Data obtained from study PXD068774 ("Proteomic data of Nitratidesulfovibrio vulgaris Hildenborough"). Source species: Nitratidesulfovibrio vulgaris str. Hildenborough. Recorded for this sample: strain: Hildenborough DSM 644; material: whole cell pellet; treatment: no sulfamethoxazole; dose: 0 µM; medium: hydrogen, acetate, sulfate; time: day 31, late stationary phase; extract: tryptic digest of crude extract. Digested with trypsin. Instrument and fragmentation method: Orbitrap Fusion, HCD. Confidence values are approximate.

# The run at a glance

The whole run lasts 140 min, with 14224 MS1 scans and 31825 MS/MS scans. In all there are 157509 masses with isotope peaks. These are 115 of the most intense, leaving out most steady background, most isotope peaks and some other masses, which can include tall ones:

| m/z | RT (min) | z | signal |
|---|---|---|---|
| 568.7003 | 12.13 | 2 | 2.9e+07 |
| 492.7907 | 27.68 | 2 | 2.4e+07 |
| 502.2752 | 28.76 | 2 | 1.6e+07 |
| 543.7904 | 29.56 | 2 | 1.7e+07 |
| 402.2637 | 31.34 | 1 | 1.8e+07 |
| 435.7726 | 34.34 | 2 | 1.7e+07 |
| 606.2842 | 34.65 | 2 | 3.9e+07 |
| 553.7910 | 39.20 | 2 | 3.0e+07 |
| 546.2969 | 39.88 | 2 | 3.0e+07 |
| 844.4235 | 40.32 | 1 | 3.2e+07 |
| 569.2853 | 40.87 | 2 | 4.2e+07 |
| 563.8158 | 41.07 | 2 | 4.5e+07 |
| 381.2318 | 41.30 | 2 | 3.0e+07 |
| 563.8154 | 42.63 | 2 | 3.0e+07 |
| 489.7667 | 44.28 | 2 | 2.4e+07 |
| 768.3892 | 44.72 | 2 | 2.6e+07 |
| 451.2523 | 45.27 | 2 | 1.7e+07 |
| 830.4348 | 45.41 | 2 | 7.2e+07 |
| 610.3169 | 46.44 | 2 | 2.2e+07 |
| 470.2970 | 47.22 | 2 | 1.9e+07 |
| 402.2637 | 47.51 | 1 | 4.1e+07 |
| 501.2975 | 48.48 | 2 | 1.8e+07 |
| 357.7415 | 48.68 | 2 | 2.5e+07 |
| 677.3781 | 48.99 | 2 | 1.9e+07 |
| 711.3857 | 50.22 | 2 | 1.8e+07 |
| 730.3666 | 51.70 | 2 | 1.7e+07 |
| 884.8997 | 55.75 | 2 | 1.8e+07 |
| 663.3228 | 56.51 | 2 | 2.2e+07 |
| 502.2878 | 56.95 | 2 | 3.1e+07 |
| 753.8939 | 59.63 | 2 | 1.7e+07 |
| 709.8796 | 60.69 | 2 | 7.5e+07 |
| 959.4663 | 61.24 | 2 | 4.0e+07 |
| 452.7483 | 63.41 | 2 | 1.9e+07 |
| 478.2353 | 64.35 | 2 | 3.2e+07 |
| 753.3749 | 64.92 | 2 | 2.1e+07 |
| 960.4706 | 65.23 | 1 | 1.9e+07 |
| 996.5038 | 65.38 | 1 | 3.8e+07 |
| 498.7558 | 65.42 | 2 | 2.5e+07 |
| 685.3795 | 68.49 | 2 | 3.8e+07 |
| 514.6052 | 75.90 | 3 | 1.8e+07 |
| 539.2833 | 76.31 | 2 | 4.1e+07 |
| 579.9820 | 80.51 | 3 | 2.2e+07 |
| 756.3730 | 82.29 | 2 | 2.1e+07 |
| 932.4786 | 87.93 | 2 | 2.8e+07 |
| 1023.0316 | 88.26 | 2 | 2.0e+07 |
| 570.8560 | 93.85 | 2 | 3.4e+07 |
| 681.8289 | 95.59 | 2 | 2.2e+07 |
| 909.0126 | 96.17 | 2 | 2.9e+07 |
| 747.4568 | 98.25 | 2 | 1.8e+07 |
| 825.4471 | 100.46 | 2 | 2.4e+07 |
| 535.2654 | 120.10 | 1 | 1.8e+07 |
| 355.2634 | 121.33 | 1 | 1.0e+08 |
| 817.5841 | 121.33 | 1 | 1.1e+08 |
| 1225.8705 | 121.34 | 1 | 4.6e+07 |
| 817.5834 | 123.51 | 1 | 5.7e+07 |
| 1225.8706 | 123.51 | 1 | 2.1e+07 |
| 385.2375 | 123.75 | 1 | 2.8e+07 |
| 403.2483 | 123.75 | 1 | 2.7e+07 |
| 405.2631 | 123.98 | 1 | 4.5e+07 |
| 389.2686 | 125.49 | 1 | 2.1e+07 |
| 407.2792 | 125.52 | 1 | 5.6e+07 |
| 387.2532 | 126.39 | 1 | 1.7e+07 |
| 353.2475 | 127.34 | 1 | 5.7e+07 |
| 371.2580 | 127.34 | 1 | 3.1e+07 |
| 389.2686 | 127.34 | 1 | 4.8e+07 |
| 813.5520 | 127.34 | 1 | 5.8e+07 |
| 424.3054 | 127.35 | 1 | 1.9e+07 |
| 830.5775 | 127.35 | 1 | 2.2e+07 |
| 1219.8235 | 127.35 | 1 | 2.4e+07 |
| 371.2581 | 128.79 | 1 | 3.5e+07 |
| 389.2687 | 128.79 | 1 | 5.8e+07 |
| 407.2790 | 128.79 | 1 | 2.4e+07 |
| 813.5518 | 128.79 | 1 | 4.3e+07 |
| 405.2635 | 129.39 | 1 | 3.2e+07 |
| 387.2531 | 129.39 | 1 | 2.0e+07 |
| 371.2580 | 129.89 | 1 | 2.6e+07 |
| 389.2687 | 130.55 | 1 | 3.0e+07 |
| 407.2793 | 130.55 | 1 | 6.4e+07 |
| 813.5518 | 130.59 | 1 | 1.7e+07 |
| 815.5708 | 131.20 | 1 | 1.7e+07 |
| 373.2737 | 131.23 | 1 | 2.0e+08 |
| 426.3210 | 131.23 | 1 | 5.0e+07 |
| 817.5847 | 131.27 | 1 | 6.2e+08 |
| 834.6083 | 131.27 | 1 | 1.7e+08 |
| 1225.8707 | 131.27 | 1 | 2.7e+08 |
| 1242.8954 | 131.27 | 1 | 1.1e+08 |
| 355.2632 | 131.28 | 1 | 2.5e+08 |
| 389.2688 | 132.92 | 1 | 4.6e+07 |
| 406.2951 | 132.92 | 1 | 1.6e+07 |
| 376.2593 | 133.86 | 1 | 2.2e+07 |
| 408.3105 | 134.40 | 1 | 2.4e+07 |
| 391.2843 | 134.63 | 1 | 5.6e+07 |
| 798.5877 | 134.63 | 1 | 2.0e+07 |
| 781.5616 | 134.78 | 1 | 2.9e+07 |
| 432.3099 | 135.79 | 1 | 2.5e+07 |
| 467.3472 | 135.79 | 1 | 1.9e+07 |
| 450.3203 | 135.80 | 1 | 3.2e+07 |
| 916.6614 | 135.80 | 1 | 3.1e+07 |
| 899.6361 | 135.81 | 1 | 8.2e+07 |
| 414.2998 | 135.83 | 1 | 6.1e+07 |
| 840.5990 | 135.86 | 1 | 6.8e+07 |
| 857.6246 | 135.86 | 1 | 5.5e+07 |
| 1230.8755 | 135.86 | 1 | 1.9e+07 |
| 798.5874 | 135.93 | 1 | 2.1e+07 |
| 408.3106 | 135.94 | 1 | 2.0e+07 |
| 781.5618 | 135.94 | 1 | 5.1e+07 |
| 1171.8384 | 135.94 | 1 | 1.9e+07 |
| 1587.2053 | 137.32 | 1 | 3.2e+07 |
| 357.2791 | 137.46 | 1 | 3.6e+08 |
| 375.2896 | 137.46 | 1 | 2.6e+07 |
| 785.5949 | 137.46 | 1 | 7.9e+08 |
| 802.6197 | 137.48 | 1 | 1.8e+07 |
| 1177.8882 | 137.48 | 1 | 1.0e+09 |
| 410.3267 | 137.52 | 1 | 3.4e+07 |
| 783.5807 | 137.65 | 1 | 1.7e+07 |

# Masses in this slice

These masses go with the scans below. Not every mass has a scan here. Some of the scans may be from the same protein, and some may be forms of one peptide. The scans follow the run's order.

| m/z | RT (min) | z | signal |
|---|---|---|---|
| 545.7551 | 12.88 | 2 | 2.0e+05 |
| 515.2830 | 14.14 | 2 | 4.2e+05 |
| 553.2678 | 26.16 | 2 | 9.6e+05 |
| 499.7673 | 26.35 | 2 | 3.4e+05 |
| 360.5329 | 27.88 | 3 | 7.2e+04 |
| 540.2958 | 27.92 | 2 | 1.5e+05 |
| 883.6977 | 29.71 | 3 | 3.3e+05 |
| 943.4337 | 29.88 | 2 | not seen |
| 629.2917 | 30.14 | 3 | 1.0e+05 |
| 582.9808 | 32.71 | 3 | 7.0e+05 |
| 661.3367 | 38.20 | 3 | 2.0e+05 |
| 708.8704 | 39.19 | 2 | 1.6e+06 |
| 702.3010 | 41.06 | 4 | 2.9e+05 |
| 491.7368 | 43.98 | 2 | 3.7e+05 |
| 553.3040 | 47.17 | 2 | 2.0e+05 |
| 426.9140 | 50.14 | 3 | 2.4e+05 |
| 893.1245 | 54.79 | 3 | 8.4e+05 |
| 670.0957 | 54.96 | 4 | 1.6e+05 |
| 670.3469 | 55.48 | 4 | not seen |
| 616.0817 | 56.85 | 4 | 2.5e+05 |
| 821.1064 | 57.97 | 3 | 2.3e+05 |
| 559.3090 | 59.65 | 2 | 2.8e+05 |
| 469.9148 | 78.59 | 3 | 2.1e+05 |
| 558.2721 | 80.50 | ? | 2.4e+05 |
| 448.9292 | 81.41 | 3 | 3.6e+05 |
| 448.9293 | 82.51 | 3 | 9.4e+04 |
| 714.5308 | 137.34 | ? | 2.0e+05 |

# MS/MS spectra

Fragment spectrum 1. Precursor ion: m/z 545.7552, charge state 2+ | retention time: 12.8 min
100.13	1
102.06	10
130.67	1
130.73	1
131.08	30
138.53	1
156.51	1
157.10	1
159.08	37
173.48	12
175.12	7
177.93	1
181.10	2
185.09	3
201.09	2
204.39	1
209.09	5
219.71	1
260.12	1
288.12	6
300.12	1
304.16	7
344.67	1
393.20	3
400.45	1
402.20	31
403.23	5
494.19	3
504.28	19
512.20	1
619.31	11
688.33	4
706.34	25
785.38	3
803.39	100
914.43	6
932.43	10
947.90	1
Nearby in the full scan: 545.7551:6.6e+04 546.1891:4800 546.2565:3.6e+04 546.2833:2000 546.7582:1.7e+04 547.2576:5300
Putative peptide: SAEPSDTVER
Confidence: very strong, 99%
Source protein: Translation initiation factor IF-2 (infB, Q72ER1)
Assignments:
| m/z | ion |
|---|---|
| 102.06 | immonium E |
| 131.08 | a2 |
| 157.10 | internal PS-CO |
| 159.08 | b2 |
| 175.12 | y1 |
| 185.09 | internal PS |
| 201.09 | internal AE |
| 260.12 | a3 |
| 288.12 | b3 |
| 300.12 | internal PSD |
| 304.16 | y2 |
| 344.67 | y6-H2O++ |
| 393.20 | y7-H2O++ |
| 402.20 | y7++ |
| 403.23 | y3 |
| 504.28 | y4 |
| 619.31 | y5 |
| 688.33 | y6-H2O |
| 706.34 | y6 |
| 785.38 | y7-H2O |
| 803.39 | y7 |
| 914.43 | y8-H2O |
| 932.43 | y8 |

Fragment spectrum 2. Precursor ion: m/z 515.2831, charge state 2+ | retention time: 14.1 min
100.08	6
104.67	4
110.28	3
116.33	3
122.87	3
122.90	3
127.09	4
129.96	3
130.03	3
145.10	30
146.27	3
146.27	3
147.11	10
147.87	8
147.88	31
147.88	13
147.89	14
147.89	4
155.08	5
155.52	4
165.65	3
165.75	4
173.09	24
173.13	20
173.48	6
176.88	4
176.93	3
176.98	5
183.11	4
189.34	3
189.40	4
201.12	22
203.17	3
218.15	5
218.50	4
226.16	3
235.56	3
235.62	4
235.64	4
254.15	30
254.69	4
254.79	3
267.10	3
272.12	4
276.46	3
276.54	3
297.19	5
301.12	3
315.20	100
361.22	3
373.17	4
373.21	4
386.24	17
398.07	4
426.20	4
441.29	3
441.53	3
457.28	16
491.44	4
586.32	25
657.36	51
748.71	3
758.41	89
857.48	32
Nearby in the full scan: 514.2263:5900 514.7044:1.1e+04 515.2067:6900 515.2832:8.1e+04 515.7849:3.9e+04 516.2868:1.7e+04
Putative peptide: ATVTAEAAPAK
Confidence: very strong, 99%
Source protein: Translation initiation factor IF-2 (infB, Q72ER1)
Assignments:
| m/z | ion |
|---|---|
| 145.10 | a2 |
| 147.11 | y1 |
| 155.08 | b2-H2O |
| 173.09 | b2 |
| 201.12 | y2-NH3 |
| 218.15 | y2 |
| 254.15 | b3-H2O |
| 272.12 | internal AEA |
| 297.19 | y3-H2O |
| 315.20 | y3 |
| 373.17 | internal TAEA |
| 373.21 | b4 |
| 386.24 | y4 |
| 457.28 | y5 |
| 586.32 | y6 |
| 657.36 | y7 |
| 758.41 | y8 |
| 857.48 | y9 |

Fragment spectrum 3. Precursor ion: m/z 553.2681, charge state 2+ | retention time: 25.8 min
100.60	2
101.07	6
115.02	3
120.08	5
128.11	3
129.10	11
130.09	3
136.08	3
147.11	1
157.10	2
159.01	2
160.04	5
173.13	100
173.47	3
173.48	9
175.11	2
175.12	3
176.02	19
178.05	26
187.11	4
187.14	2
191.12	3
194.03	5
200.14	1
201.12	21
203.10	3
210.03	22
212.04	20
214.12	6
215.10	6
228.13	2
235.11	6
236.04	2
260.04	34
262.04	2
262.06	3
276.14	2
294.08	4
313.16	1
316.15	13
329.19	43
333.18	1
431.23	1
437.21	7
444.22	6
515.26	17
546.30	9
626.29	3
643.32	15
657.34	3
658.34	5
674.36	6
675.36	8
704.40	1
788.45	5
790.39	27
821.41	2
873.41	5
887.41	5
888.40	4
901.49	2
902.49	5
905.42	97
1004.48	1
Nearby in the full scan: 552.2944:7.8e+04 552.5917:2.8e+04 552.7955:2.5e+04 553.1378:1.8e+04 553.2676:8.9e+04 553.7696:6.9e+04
Putative peptide: TVDFQADGPR
Confidence: very strong, 99%
Source protein: Translation initiation factor IF-2 (infB, Q72ER1)
Assignments:
| m/z | ion |
|---|---|
| 101.07 | immonium Q |
| 120.08 | immonium F |
| 173.13 | a2 |
| 175.12 | y1 |
| 187.11 | internal VD-CO |
| 201.12 | b2 |
| 215.10 | internal VD |
| 276.14 | internal FQ |
| 313.16 | y6-H2O++ |
| 316.15 | b3 |
| 329.19 | y3 |
| 444.22 | y4 |
| 515.26 | y5 |
| 626.29 | y6-NH3 |
| 643.32 | y6 |
| 790.39 | y7 |
| 887.41 | y8-H2O |
| 888.40 | y8-NH3 |
| 905.42 | y8 |
| 1004.48 | y9 |

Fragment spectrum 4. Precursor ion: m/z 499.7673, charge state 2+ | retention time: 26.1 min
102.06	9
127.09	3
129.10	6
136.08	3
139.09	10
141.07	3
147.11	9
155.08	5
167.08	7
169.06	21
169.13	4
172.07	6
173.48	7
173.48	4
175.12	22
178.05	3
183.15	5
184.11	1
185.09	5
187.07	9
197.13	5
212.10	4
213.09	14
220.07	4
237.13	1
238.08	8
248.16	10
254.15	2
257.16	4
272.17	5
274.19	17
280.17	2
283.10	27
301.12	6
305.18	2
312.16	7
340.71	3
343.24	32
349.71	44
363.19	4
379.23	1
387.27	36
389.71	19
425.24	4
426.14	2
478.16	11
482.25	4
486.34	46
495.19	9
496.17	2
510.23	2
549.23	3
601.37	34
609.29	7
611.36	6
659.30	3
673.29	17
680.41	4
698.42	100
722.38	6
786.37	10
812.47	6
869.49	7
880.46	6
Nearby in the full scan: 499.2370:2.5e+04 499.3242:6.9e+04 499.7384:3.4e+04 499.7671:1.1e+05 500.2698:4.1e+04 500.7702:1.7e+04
Putative peptide: EGNPDVIVR
Confidence: very strong, 99%
Source protein: Translation initiation factor IF-2 (infB, Q72ER1)
Assignments:
| m/z | ion |
|---|---|
| 102.06 | a1 |
| 169.06 | b2-H2O |
| 172.07 | internal GN |
| 175.12 | y1 |
| 184.11 | internal NP-CO |
| 185.09 | internal PD-CO |
| 187.07 | b2 |
| 212.10 | internal NP |
| 213.09 | internal PD |
| 257.16 | y2-NH3 |
| 274.19 | y2 |
| 283.10 | b3-H2O |
| 301.12 | b3 |
| 312.16 | internal PDV |
| 340.71 | y6-H2O++ |
| 349.71 | y6++ |
| 387.27 | y3 |
| 425.24 | internal PDVI |
| 486.34 | y4 |
| 495.19 | b5-H2O |
| 496.17 | b5-NH3 |
| 601.37 | y5 |
| 680.41 | y6-H2O |
| 698.42 | y6 |
| 812.47 | y7 |
| 869.49 | y8 |

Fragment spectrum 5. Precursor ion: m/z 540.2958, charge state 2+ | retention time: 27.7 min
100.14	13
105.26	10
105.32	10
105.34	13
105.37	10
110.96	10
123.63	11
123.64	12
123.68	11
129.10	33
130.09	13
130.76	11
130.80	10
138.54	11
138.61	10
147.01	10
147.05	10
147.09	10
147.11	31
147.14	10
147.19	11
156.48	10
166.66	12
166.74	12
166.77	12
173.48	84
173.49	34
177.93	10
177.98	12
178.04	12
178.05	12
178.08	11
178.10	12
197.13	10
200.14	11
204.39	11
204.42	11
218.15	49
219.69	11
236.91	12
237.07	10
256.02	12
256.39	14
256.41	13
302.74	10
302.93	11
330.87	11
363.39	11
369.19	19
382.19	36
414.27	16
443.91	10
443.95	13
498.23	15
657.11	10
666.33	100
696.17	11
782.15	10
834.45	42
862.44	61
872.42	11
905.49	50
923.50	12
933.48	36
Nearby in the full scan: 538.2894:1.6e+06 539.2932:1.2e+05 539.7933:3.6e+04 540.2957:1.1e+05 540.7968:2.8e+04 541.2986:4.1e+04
Putative peptide: RPDEPAPVAK
Confidence: very strong, 99%
Source protein: Translation initiation factor IF-2 (infB, Q72ER1)
Assignments:
| m/z | ion |
|---|---|
| 129.10 | y1-H2O |
| 130.09 | y1-NH3 |
| 147.11 | y1 |
| 200.14 | y2-H2O |
| 218.15 | y2 |
| 369.19 | b3 |
| 382.19 | b7++ |
| 414.27 | y4 |
| 498.23 | b4 |
| 666.33 | b6 |
| 834.45 | a8 |
| 862.44 | b8 |
| 905.49 | a9 |
| 923.50 | y9 |
| 933.48 | b9 |

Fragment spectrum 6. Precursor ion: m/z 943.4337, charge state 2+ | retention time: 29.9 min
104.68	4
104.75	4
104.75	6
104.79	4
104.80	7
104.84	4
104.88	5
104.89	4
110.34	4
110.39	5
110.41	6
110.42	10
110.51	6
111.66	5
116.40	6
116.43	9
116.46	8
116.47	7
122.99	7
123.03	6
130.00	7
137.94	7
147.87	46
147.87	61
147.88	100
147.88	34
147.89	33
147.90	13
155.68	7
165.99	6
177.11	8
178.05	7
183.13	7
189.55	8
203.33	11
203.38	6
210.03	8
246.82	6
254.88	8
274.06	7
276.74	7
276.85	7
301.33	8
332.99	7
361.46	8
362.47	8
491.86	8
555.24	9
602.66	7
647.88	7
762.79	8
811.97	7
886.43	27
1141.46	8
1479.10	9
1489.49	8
Putative peptide: APEQEATAAMPETSAPER
Confidence: weak, 60%
Source protein: Translation initiation factor IF-2 (infB, Q72ER1), if the peptide is right
Assignments:
| m/z | ion |
|---|---|
| 555.24 | b5 |
| 886.43 | y8 |

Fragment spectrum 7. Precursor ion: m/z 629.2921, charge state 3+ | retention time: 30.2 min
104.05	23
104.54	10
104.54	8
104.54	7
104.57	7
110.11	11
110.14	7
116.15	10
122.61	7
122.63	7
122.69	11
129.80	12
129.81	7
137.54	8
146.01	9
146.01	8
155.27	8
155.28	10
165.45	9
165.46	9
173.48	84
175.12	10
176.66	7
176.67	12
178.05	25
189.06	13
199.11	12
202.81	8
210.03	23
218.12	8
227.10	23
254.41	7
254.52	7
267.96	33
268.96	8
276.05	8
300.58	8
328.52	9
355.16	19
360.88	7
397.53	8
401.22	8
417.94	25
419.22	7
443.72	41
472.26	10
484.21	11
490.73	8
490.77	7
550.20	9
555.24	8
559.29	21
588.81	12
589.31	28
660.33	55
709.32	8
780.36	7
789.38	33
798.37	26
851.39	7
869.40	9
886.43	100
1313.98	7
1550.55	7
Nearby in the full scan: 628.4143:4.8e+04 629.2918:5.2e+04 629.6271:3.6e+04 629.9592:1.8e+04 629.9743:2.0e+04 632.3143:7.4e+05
Putative peptide: APEQEATAAMPETSAPER
Confidence: very strong, 99%
Source protein: Translation initiation factor IF-2 (infB, Q72ER1)
Assignments:
| m/z | ion |
|---|---|
| 104.05 | immonium M |
| 175.12 | y1 |
| 355.16 | internal PEQ |
| 401.22 | y3 |
| 443.72 | y8++ |
| 472.26 | y4 |
| 484.21 | internal PEQE |
| 555.24 | b5 |
| 559.29 | y5 |
| 660.33 | y6 |
| 709.32 | b7-H2O |
| 780.36 | b8-H2O |
| 789.38 | y7 |
| 798.37 | b8 |
| 851.39 | b9-H2O |
| 869.40 | b9 |
| 886.43 | y8 |

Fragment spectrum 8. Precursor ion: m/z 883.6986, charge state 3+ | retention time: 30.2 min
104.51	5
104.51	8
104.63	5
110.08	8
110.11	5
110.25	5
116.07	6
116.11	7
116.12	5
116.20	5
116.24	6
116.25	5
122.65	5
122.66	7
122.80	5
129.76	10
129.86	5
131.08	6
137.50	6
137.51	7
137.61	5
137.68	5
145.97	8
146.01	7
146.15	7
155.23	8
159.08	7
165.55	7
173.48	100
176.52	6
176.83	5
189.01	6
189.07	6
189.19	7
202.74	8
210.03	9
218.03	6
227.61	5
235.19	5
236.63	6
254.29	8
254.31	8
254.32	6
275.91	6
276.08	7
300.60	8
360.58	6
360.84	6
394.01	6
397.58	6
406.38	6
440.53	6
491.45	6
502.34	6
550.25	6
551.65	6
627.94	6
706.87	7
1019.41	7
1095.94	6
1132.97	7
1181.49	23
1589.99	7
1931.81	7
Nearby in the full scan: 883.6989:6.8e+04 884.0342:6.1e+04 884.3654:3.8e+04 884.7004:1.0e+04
Putative peptide: SAEPSDTVERADADADGDDDDAQQR
Confidence: weak, 60%
Source protein: Translation initiation factor IF-2 (infB, Q72ER1), if the peptide is right
Assignments:
| m/z | ion |
|---|---|
| 131.08 | a2 |
| 159.08 | b2 |
| 1019.41 | y9 |
| 1132.97 | y21++ |
| 1181.49 | y22++ |

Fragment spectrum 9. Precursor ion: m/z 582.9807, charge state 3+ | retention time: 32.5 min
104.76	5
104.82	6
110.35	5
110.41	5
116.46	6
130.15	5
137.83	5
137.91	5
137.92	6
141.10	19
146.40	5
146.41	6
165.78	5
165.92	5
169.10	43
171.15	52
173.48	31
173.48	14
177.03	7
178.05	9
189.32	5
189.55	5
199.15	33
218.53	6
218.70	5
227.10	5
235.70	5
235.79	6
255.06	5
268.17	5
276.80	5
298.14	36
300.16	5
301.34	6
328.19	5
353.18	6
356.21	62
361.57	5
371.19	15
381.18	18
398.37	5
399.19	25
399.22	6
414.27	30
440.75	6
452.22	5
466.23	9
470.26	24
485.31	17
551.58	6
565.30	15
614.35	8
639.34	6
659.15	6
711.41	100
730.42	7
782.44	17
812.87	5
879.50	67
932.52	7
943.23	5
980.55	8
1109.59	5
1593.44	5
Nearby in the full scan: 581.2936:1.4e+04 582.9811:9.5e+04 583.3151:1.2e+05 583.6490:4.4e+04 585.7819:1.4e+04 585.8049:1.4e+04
Putative peptide: VVEAAPAETPAPEAPAVK
Confidence: very strong, 99%
Source protein: Translation initiation factor IF-2 (infB, Q72ER1)
Assignments:
| m/z | ion |
|---|---|
| 141.10 | internal AP-CO |
| 169.10 | internal AP |
| 171.15 | a2 |
| 199.15 | b2 |
| 227.10 | internal PE |
| 268.17 | internal PAV |
| 298.14 | internal PAE |
| 300.16 | internal VEA |
| 328.19 | b3 |
| 356.21 | y7++ |
| 371.19 | internal VEAA |
| 399.19 | internal PAET |
| 399.22 | b4 |
| 414.27 | y4 |
| 466.23 | internal PAPEA |
| 470.26 | b5 |
| 485.31 | y5 |
| 565.30 | internal PEAPAV |
| 614.35 | y6 |
| 639.34 | y13++ |
| 711.41 | y7 |
| 782.44 | y8 |
| 879.50 | y9 |
| 980.55 | y10 |
| 1109.59 | y11 |

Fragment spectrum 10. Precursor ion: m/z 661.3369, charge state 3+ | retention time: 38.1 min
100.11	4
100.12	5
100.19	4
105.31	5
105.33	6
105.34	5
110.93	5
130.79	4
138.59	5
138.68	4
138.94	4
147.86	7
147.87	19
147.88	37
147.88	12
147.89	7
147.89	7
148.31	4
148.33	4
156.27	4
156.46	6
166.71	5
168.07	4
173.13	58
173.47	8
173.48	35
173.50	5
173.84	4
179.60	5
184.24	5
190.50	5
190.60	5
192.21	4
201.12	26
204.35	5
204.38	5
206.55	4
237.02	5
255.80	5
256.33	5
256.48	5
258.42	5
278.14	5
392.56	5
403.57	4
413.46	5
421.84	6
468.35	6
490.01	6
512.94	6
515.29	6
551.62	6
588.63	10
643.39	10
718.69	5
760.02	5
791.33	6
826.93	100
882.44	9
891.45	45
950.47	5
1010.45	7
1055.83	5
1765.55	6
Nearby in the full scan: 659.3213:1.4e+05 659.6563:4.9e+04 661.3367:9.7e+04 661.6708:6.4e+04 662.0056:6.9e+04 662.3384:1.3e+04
Putative peptide: TVEPESERPQADKPATAR
Confidence: weak, 60%
Source protein: Translation initiation factor IF-2 (infB, Q72ER1), if the peptide is right
Assignments:
| m/z | ion |
|---|---|
| 173.13 | a2 |
| 201.12 | b2 |
| 515.29 | y5 |
| 551.62 | y15+++ |
| 643.39 | y6 |
| 826.93 | y15++ |
| 882.44 | y16-H2O++ |
| 891.45 | y16++ |

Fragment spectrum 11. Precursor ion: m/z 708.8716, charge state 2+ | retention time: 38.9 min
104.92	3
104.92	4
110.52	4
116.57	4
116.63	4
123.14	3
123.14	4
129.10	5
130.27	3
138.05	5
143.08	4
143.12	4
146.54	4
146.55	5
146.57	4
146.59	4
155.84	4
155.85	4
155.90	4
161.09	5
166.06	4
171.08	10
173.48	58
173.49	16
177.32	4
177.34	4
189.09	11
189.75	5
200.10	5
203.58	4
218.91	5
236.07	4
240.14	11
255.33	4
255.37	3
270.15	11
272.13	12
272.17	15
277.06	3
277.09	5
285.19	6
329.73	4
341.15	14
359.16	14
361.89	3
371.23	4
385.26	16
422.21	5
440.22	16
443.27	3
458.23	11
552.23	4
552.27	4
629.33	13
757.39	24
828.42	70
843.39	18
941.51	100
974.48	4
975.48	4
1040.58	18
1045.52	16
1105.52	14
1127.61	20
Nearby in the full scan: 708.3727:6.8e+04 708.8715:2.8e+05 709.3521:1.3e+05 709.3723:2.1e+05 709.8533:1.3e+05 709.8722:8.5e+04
Putative peptide: TSTSVIAQEDLPR
Confidence: very strong, 99%
Source protein: Translation initiation factor IF-2 (infB, Q72ER1)
Assignments:
| m/z | ion |
|---|---|
| 161.09 | a2 |
| 171.08 | b2-H2O |
| 189.09 | b2 |
| 200.10 | internal AQ |
| 272.13 | b3-H2O |
| 272.17 | y2 |
| 359.16 | b4-H2O |
| 371.23 | internal SVIA |
| 385.26 | y3 |
| 458.23 | b5-H2O |
| 629.33 | y5 |
| 757.39 | y6 |
| 828.42 | y7 |
| 941.51 | y8 |
| 1040.58 | y9 |
| 1127.61 | y10 |

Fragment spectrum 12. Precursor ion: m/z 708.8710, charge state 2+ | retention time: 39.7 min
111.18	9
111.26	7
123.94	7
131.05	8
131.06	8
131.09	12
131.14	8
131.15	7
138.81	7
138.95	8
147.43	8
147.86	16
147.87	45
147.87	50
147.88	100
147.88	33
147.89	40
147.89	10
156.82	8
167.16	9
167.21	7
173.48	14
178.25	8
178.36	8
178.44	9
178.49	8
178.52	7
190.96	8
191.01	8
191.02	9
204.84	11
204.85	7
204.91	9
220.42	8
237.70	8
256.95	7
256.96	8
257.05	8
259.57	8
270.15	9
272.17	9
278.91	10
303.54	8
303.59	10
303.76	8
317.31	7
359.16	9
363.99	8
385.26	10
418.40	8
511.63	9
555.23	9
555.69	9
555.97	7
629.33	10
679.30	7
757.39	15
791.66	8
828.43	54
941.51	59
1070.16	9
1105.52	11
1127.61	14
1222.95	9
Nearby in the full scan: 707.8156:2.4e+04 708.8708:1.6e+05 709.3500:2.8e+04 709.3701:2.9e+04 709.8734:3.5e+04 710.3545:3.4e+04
The same precursor as scan 11. Recurring here: that scan's y2, y3, y5, y6, y7, y8 and y10.
Putative peptide: TSTSVIAQEDLPR
Confidence: very strong, 99%
Source protein: Translation initiation factor IF-2 (infB, Q72ER1)
Assignments:
| m/z | ion |
|---|---|
| 272.17 | y2 |
| 359.16 | b4-H2O |
| 385.26 | y3 |
| 629.33 | y5 |
| 757.39 | y6 |
| 828.43 | y7 |
| 941.51 | y8 |
| 1127.61 | y10 |

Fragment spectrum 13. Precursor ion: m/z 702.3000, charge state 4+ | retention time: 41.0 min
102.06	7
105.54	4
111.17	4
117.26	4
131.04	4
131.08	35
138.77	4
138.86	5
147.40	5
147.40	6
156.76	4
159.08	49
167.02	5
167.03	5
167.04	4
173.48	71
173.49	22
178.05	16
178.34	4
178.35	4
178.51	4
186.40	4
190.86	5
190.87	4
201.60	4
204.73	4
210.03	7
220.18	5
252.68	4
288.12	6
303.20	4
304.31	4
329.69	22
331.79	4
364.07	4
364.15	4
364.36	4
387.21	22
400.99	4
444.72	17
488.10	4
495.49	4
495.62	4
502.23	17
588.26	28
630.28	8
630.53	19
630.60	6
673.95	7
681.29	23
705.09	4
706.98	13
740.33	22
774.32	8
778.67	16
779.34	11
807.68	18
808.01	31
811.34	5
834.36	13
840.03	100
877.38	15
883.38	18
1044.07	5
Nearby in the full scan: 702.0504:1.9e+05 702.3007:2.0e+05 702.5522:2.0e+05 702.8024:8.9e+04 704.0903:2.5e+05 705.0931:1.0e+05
Putative peptide: SAEPSDTVERADADADGDDDDAQQRR picked at isotope +1
Confidence: very strong, 99%
Source protein: Translation initiation factor IF-2 (infB, Q72ER1)
Assignments:
| m/z | ion |
|---|---|
| 102.06 | immonium E |
| 131.08 | a2 |
| 159.08 | b2 |
| 288.12 | b3 |
| 329.69 | y5++ |
| 387.21 | y6++ |
| 444.72 | y7++ |
| 502.23 | y8++ |
| 588.26 | y10++ |
| 630.28 | y23++++ |
| 630.53 | y23++++ 13C |
| 630.60 | y17+++ |
| 681.29 | y12++ |
| 740.33 | y20+++ |
| 774.32 | y14++ |
| 778.67 | y21+++ |
| 807.68 | y22+++ |
| 808.01 | y22+++ 13C |
| 840.03 | y23+++ |

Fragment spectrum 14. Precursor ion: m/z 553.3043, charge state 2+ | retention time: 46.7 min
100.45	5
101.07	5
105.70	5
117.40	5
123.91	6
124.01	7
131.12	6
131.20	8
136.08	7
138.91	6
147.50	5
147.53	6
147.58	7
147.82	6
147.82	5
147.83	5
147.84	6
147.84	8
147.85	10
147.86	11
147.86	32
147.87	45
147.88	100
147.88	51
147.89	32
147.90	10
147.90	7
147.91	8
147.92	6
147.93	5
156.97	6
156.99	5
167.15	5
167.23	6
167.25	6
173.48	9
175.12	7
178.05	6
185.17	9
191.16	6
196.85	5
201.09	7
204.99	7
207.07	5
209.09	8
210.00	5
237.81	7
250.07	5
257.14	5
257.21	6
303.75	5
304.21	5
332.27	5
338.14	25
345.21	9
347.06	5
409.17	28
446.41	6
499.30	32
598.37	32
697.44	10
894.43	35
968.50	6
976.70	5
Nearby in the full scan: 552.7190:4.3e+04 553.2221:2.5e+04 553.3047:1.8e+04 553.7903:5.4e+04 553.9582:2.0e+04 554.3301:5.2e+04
Putative peptide: (pyro)-QPEAVVPQVR
Confidence: very strong, 99%
Source protein: Translation initiation factor IF-2 (infB, Q72ER1)
Assignments:
| m/z | ion |
|---|---|
| 101.07 | immonium Q |
| 175.12 | y1 |
| 209.09 | b2 |
| 338.14 | b3 |
| 409.17 | b4 |
| 499.30 | y4 |
| 598.37 | y5 |
| 697.44 | y6 |

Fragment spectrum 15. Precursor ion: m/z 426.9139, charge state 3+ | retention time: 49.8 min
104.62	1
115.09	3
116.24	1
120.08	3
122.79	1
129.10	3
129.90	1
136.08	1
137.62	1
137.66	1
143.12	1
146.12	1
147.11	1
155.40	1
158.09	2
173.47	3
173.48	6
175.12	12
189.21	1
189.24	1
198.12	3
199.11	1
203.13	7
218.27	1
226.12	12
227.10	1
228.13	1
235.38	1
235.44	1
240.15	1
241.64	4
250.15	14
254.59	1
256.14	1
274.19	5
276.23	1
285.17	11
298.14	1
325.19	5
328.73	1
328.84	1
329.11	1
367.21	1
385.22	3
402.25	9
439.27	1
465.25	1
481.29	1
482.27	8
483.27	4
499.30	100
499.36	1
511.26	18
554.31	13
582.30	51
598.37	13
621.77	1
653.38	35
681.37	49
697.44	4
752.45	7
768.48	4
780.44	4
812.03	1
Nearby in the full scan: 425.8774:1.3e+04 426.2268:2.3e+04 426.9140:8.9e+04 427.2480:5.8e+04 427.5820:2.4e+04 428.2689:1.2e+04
Compared with scan 14, this peptide measures about 173.13 Da heavier. Shared peaks include scan 14's y1, y4, y5 and y6. Moved by the same mass: that scan's b3 to 511.26 (b4 here), b4 to 582.30 (b5 here).
Putative peptide: RQPEAVVPQVR
Confidence: very strong, 99%
Source protein: Translation initiation factor IF-2 (infB, Q72ER1)
Assignments:
| m/z | ion |
|---|---|
| 158.09 | y1-NH3 |
| 175.12 | y1 |
| 198.12 | internal QP-CO |
| 199.11 | internal PE-CO |
| 226.12 | internal QP |
| 227.10 | internal PE |
| 228.13 | internal QV |
| 241.64 | y4-NH3++ |
| 250.15 | y4++ |
| 256.14 | b4++ |
| 274.19 | y2 |
| 285.17 | b2 |
| 298.14 | internal PEA |
| 325.19 | internal VPQ |
| 385.22 | y3-NH3 |
| 402.25 | y3 |
| 481.29 | y4-H2O |
| 482.27 | y4-NH3 |
| 483.27 | a4 |
| 499.30 | y4 |
| 511.26 | b4 |
| 554.31 | a5 |
| 582.30 | b5 |
| 598.37 | y5 |
| 653.38 | a6 |
| 681.37 | b6 |
| 697.44 | y6 |
| 752.45 | a7 |
| 768.48 | y7 |
| 780.44 | b7 |

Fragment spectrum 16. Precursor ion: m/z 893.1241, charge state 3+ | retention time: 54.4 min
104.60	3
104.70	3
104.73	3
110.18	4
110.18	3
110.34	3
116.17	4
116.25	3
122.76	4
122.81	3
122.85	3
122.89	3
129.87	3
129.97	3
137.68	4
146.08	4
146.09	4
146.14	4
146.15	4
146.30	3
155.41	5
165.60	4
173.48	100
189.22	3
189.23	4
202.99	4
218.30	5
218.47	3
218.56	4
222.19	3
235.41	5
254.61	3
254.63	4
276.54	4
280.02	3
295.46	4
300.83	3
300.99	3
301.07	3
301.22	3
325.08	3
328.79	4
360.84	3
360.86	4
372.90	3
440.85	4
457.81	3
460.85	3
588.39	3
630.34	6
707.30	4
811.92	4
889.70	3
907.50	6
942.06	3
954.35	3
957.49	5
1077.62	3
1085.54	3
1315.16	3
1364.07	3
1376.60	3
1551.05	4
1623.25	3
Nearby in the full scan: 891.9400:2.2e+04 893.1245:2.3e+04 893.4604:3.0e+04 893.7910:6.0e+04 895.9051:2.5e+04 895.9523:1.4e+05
Putative peptide: VISRPDPAAVAQQQMQQQAAQQQR
Confidence: weak, 60%
Source protein: Translation initiation factor IF-2 (infB, Q72ER1), if the peptide is right
Assignments:
| m/z | ion |
|---|---|
| 630.34 | y5 |
| 907.50 | b9 |
| 957.49 | y8 |
| 1077.62 | b11 |

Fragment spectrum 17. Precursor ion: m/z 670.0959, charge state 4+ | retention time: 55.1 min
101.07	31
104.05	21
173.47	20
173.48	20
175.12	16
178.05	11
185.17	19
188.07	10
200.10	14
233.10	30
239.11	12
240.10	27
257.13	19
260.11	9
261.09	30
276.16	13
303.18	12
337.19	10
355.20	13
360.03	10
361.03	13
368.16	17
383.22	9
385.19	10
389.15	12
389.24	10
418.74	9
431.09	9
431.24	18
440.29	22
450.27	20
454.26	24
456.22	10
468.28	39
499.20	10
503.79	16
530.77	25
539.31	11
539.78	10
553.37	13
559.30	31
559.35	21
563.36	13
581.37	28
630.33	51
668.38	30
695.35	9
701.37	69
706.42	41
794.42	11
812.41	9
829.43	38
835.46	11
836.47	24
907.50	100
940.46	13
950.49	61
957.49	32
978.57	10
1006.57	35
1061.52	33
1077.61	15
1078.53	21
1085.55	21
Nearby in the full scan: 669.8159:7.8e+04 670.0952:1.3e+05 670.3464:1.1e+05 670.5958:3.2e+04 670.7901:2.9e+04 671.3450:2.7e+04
Putative peptide: VISRPDPAAVAQQQMQQQAAQQQR
Confidence: very strong, 99%
Source protein: Translation initiation factor IF-2 (infB, Q72ER1)
Assignments:
| m/z | ion |
|---|---|
| 101.07 | immonium Q |
| 104.05 | immonium M |
| 175.12 | y1 |
| 185.17 | a2 |
| 200.10 | internal AQ |
| 257.13 | internal QQ |
| 260.11 | internal QM |
| 303.18 | y2 |
| 383.22 | b7++ |
| 385.19 | internal QQQ |
| 418.74 | b8++ |
| 431.24 | y3 |
| 454.26 | b9++ |
| 456.22 | internal SRPD |
| 503.79 | b10++ |
| 539.31 | b11++ |
| 559.30 | y4 |
| 630.33 | y5 |
| 668.38 | b6 |
| 701.37 | y6 |
| 812.41 | y7-NH3 |
| 829.43 | y7 |
| 836.47 | b8 |
| 907.50 | b9 |
| 940.46 | y8-NH3 |
| 957.49 | y8 |
| 1006.57 | b10 |
| 1077.61 | b11 |
| 1085.55 | y9 |

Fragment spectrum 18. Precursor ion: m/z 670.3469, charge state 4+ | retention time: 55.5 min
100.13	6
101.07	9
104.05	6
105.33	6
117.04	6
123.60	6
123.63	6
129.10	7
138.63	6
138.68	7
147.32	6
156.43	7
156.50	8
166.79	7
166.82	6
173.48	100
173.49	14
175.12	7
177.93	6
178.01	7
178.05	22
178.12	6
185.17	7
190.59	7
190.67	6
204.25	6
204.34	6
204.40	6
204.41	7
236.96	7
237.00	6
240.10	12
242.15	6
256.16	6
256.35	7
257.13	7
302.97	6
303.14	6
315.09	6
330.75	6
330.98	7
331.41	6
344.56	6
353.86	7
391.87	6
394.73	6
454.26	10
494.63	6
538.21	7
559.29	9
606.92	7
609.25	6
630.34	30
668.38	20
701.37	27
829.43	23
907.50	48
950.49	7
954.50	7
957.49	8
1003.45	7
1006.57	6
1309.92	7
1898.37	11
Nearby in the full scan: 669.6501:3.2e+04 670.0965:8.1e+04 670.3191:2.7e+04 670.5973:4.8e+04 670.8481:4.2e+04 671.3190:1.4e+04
Putative peptide: VISRPDPAAVAQQQMQQQAAQQQR picked at isotope +1
Confidence: strong, 90%
Source protein: Translation initiation factor IF-2 (infB, Q72ER1)
Assignments:
| m/z | ion |
|---|---|
| 101.07 | immonium Q |
| 104.05 | immonium M |
| 175.12 | y1 |
| 185.17 | a2 |
| 242.15 | internal AAV |
| 454.26 | b9++ |
| 559.29 | y4 |
| 630.34 | y5 |
| 668.38 | b6 |
| 701.37 | y6 |
| 829.43 | y7 |
| 907.50 | b9 |
| 957.49 | y8 |
| 1006.57 | b10 |

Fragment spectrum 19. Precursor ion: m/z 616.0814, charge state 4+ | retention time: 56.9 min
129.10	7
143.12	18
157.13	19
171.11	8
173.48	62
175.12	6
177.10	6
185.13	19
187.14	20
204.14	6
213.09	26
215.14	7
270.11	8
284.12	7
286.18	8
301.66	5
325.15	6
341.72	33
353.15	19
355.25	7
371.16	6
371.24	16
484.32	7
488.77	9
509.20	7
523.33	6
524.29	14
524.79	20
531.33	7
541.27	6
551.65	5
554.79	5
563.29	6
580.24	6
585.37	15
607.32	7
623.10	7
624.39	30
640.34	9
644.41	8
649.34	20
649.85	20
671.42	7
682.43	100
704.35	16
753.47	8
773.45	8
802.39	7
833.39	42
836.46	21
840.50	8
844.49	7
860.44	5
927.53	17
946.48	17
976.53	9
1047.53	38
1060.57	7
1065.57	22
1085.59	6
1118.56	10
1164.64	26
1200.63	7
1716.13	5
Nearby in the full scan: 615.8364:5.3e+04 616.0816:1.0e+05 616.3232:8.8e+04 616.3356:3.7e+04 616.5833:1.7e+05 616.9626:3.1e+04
Putative peptide: VVRPATPDASAVPDGTSSAPTLPVR
Confidence: very strong, 99%
Source protein: Translation initiation factor IF-2 (infB, Q72ER1)
Assignments:
| m/z | ion |
|---|---|
| 143.12 | internal AV-CO |
| 171.11 | internal AV |
| 175.12 | y1 |
| 187.14 | internal TL-CO |
| 213.09 | internal PD |
| 215.14 | internal TL |
| 270.11 | internal PDG |
| 284.12 | internal PDA |
| 341.72 | y6++ |
| 355.25 | b3 |
| 371.16 | internal PDAS |
| 371.24 | y3 |
| 484.32 | y4 |
| 488.77 | b10-H2O++ |
| 523.33 | b5 |
| 524.29 | b11-H2O++ |
| 541.27 | internal PDASAV |
| 585.37 | y5 |
| 624.39 | b6 |
| 640.34 | y13-H2O++ |
| 649.34 | y13++ |
| 649.85 | y13++ 13C |
| 682.43 | y6 |
| 753.47 | y7 |
| 836.46 | b8 |
| 840.50 | y8 |
| 927.53 | y9 |
| 976.53 | b10-H2O |
| 1065.57 | b11 |
| 1085.59 | y11 |
| 1164.64 | b12 |
| 1200.63 | y12 |
Another precursor seems to contribute: LATLEEELEGK, 2+, precursor 616.32. Ions: b2 185.13, y2 204.14, b3 286.18, y6 704.35, y7 833.39, y8 946.48, y9 1047.53, y10 1118.56

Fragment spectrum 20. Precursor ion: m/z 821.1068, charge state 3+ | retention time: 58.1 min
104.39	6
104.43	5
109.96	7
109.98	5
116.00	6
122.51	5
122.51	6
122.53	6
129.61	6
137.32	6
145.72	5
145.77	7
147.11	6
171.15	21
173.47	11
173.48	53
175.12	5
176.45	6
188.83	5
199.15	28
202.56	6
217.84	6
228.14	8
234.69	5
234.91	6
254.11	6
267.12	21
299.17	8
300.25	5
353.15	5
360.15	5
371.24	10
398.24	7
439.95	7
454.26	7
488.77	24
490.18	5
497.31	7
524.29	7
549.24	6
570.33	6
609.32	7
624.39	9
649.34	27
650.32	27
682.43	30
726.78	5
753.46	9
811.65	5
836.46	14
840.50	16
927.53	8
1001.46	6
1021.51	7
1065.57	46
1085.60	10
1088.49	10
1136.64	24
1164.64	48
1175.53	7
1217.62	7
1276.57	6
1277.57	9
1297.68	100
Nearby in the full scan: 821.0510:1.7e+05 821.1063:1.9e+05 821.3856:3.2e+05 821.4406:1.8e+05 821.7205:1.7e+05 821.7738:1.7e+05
Same neutral mass as scan 19, at another charge. Shared peaks include scan 19's y1, y3, y6, y7, y8, y9, y11 and y13++.
Putative peptide: VVRPATPDASAVPDGTSSAPTLPVR
Confidence: very strong, 99%
Source protein: Translation initiation factor IF-2 (infB, Q72ER1)
Assignments:
| m/z | ion |
|---|---|
| 171.15 | a2 |
| 175.12 | y1 |
| 199.15 | b2 |
| 371.24 | y3 |
| 454.26 | b9++ |
| 488.77 | b10-H2O++ |
| 524.29 | b11-H2O++ |
| 624.39 | b6 |
| 649.34 | y13++ |
| 682.43 | y6 |
| 753.46 | y7 |
| 836.46 | b8 |
| 840.50 | y8 |
| 927.53 | y9 |
| 1065.57 | b11 |
| 1085.60 | y11 |
| 1136.64 | a12 |
| 1164.64 | b12 |
| 1297.68 | y13 |
Another precursor seems to contribute: VVVQAVDNSDGTTSSDNSDFYIK, 3+, precursor 821.05. Ions: y1 147.11, b5 497.31, y4 570.33, y8 1001.46, y9 1088.49, y10 1175.53, y11 1276.57

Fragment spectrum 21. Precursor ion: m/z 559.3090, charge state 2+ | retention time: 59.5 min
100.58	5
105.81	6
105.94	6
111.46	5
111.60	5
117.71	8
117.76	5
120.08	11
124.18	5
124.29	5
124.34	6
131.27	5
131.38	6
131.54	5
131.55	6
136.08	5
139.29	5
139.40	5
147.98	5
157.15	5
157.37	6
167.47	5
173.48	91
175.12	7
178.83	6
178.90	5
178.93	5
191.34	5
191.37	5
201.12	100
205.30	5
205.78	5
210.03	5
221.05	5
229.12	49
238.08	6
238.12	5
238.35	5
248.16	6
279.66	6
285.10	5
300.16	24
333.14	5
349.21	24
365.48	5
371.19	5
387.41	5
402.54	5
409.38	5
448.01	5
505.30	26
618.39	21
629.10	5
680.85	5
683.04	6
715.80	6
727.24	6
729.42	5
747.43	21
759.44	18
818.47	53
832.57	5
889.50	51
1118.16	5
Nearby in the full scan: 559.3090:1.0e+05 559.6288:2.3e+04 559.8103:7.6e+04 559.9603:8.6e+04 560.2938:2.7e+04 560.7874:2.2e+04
Putative peptide: DLAAELGVTTK
Confidence: very strong, 99%
Source protein: Translation initiation factor IF-2 (infB, Q72ER1)
Assignments:
| m/z | ion |
|---|---|
| 201.12 | a2 |
| 229.12 | b2 |
| 248.16 | y2 |
| 300.16 | b3 |
| 349.21 | y3 |
| 371.19 | b4 |
| 505.30 | y5 |
| 618.39 | y6 |
| 729.42 | y7-H2O |
| 747.43 | y7 |
| 818.47 | y8 |
| 889.50 | y9 |

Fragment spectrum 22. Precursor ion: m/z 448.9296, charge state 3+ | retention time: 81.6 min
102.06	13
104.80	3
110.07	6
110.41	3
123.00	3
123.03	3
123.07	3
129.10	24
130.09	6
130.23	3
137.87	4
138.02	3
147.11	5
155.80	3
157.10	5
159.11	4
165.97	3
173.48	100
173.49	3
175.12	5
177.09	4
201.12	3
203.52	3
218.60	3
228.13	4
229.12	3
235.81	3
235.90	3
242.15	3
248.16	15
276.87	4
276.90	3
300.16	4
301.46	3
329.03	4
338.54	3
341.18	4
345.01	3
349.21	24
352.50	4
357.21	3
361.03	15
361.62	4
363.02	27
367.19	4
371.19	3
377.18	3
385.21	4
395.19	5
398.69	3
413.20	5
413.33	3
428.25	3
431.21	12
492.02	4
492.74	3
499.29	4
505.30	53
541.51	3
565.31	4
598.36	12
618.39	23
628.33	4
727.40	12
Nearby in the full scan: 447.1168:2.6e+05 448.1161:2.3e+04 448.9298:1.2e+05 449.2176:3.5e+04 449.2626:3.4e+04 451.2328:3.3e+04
Compared with scan 21, this peptide measures about 227.16 Da heavier. Recurring here: that scan's y2, y3, y5 and y6. Moved by the same mass: that scan's b4 to 598.36 (b6 here).
Putative peptide: VKDLAAELGVTTK
Confidence: very strong, 99%
Source protein: Translation initiation factor IF-2 (infB, Q72ER1)
Assignments:
| m/z | ion |
|---|---|
| 102.06 | immonium E |
| 129.10 | y1-H2O |
| 130.09 | y1-NH3 |
| 147.11 | y1 |
| 248.16 | y2 |
| 300.16 | internal DLA |
| 349.21 | y3 |
| 357.21 | internal KDL |
| 371.19 | internal DLAA |
| 428.25 | internal KDLA |
| 505.30 | y5 |
| 598.36 | b6 |
| 618.39 | y6 |
| 727.40 | b7 |

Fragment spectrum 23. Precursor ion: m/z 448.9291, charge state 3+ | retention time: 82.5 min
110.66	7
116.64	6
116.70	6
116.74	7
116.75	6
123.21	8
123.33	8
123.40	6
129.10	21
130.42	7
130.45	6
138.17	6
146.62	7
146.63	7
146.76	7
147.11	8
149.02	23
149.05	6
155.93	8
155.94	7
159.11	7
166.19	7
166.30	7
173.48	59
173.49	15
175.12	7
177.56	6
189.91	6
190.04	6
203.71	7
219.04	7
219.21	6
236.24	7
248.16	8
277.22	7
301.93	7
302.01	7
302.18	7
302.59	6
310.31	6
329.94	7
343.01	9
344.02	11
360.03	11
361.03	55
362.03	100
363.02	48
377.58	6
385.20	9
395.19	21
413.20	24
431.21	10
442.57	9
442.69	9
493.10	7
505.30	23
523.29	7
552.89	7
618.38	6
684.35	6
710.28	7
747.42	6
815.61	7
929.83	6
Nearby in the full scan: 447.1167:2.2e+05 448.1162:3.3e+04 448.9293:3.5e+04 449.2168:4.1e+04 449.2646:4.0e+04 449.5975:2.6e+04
Same precursor as scan 22. Shared peaks include scan 22's y1, y2, y5 and y6.
Putative peptide: VKDLAAELGVTTK
Confidence: strong, 90%
Source protein: Translation initiation factor IF-2 (infB, Q72ER1)
Assignments:
| m/z | ion |
|---|---|
| 129.10 | y1-H2O |
| 147.11 | y1 |
| 248.16 | y2 |
| 505.30 | y5 |
| 618.38 | y6 |

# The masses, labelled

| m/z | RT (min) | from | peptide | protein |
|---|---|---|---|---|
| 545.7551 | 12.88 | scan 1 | SAEPSDTVER | infB |
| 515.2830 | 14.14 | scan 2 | ATVTAEAAPAK | infB |
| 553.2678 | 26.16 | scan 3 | TVDFQADGPR | infB |
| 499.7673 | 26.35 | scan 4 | EGNPDVIVR | infB |
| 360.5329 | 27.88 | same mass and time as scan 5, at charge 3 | RPDEPAPVAK | infB |
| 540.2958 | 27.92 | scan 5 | RPDEPAPVAK | infB |
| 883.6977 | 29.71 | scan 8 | SAEPSDTVERADADADGDDDDAQQR (uncertain) | infB, if the peptide is right |
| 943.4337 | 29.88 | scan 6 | APEQEATAAMPETSAPER (uncertain) | infB, if the peptide is right |
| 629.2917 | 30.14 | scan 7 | APEQEATAAMPETSAPER | infB |
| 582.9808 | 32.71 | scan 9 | VVEAAPAETPAPEAPAVK | infB |
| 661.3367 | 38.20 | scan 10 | TVEPESERPQADKPATAR (uncertain) | infB, if the peptide is right |
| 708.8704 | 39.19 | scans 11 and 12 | TSTSVIAQEDLPR | infB |
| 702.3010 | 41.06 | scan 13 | SAEPSDTVERADADADGDDDDAQQRR picked at isotope +1 | infB |
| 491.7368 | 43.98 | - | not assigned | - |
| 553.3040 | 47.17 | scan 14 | (pyro)-QPEAVVPQVR | infB |
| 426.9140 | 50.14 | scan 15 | RQPEAVVPQVR | infB |
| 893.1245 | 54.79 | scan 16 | VISRPDPAAVAQQQMQQQAAQQQR (uncertain) | infB, if the peptide is right |
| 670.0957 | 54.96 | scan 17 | VISRPDPAAVAQQQMQQQAAQQQR | infB |
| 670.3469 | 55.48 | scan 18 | VISRPDPAAVAQQQMQQQAAQQQR picked at isotope +1 | infB |
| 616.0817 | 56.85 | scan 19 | VVRPATPDASAVPDGTSSAPTLPVR | infB |
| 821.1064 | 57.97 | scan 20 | VVRPATPDASAVPDGTSSAPTLPVR | infB |
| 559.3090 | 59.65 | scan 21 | DLAAELGVTTK | infB |
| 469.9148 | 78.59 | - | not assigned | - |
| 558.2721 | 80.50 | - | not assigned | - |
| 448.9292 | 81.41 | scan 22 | VKDLAAELGVTTK | infB |
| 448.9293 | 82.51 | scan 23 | VKDLAAELGVTTK | infB |
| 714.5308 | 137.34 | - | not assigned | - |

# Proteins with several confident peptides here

- Scans 1, 2, 3, 4, 5, 7, 9, 11, 12, 13, 14, 15, 17, 18, 19, 20, 21, 22 and 23: 15 peptides of Translation initiation factor IF-2 (infB, Q72ER1). These scans cover residues 8-20, 35-47, 63-71, 88-105, 145-183, 202-252, 258-292 and 453-462 of its 1079 residues. Scans 6, 8, 10 and 16 may belong here too.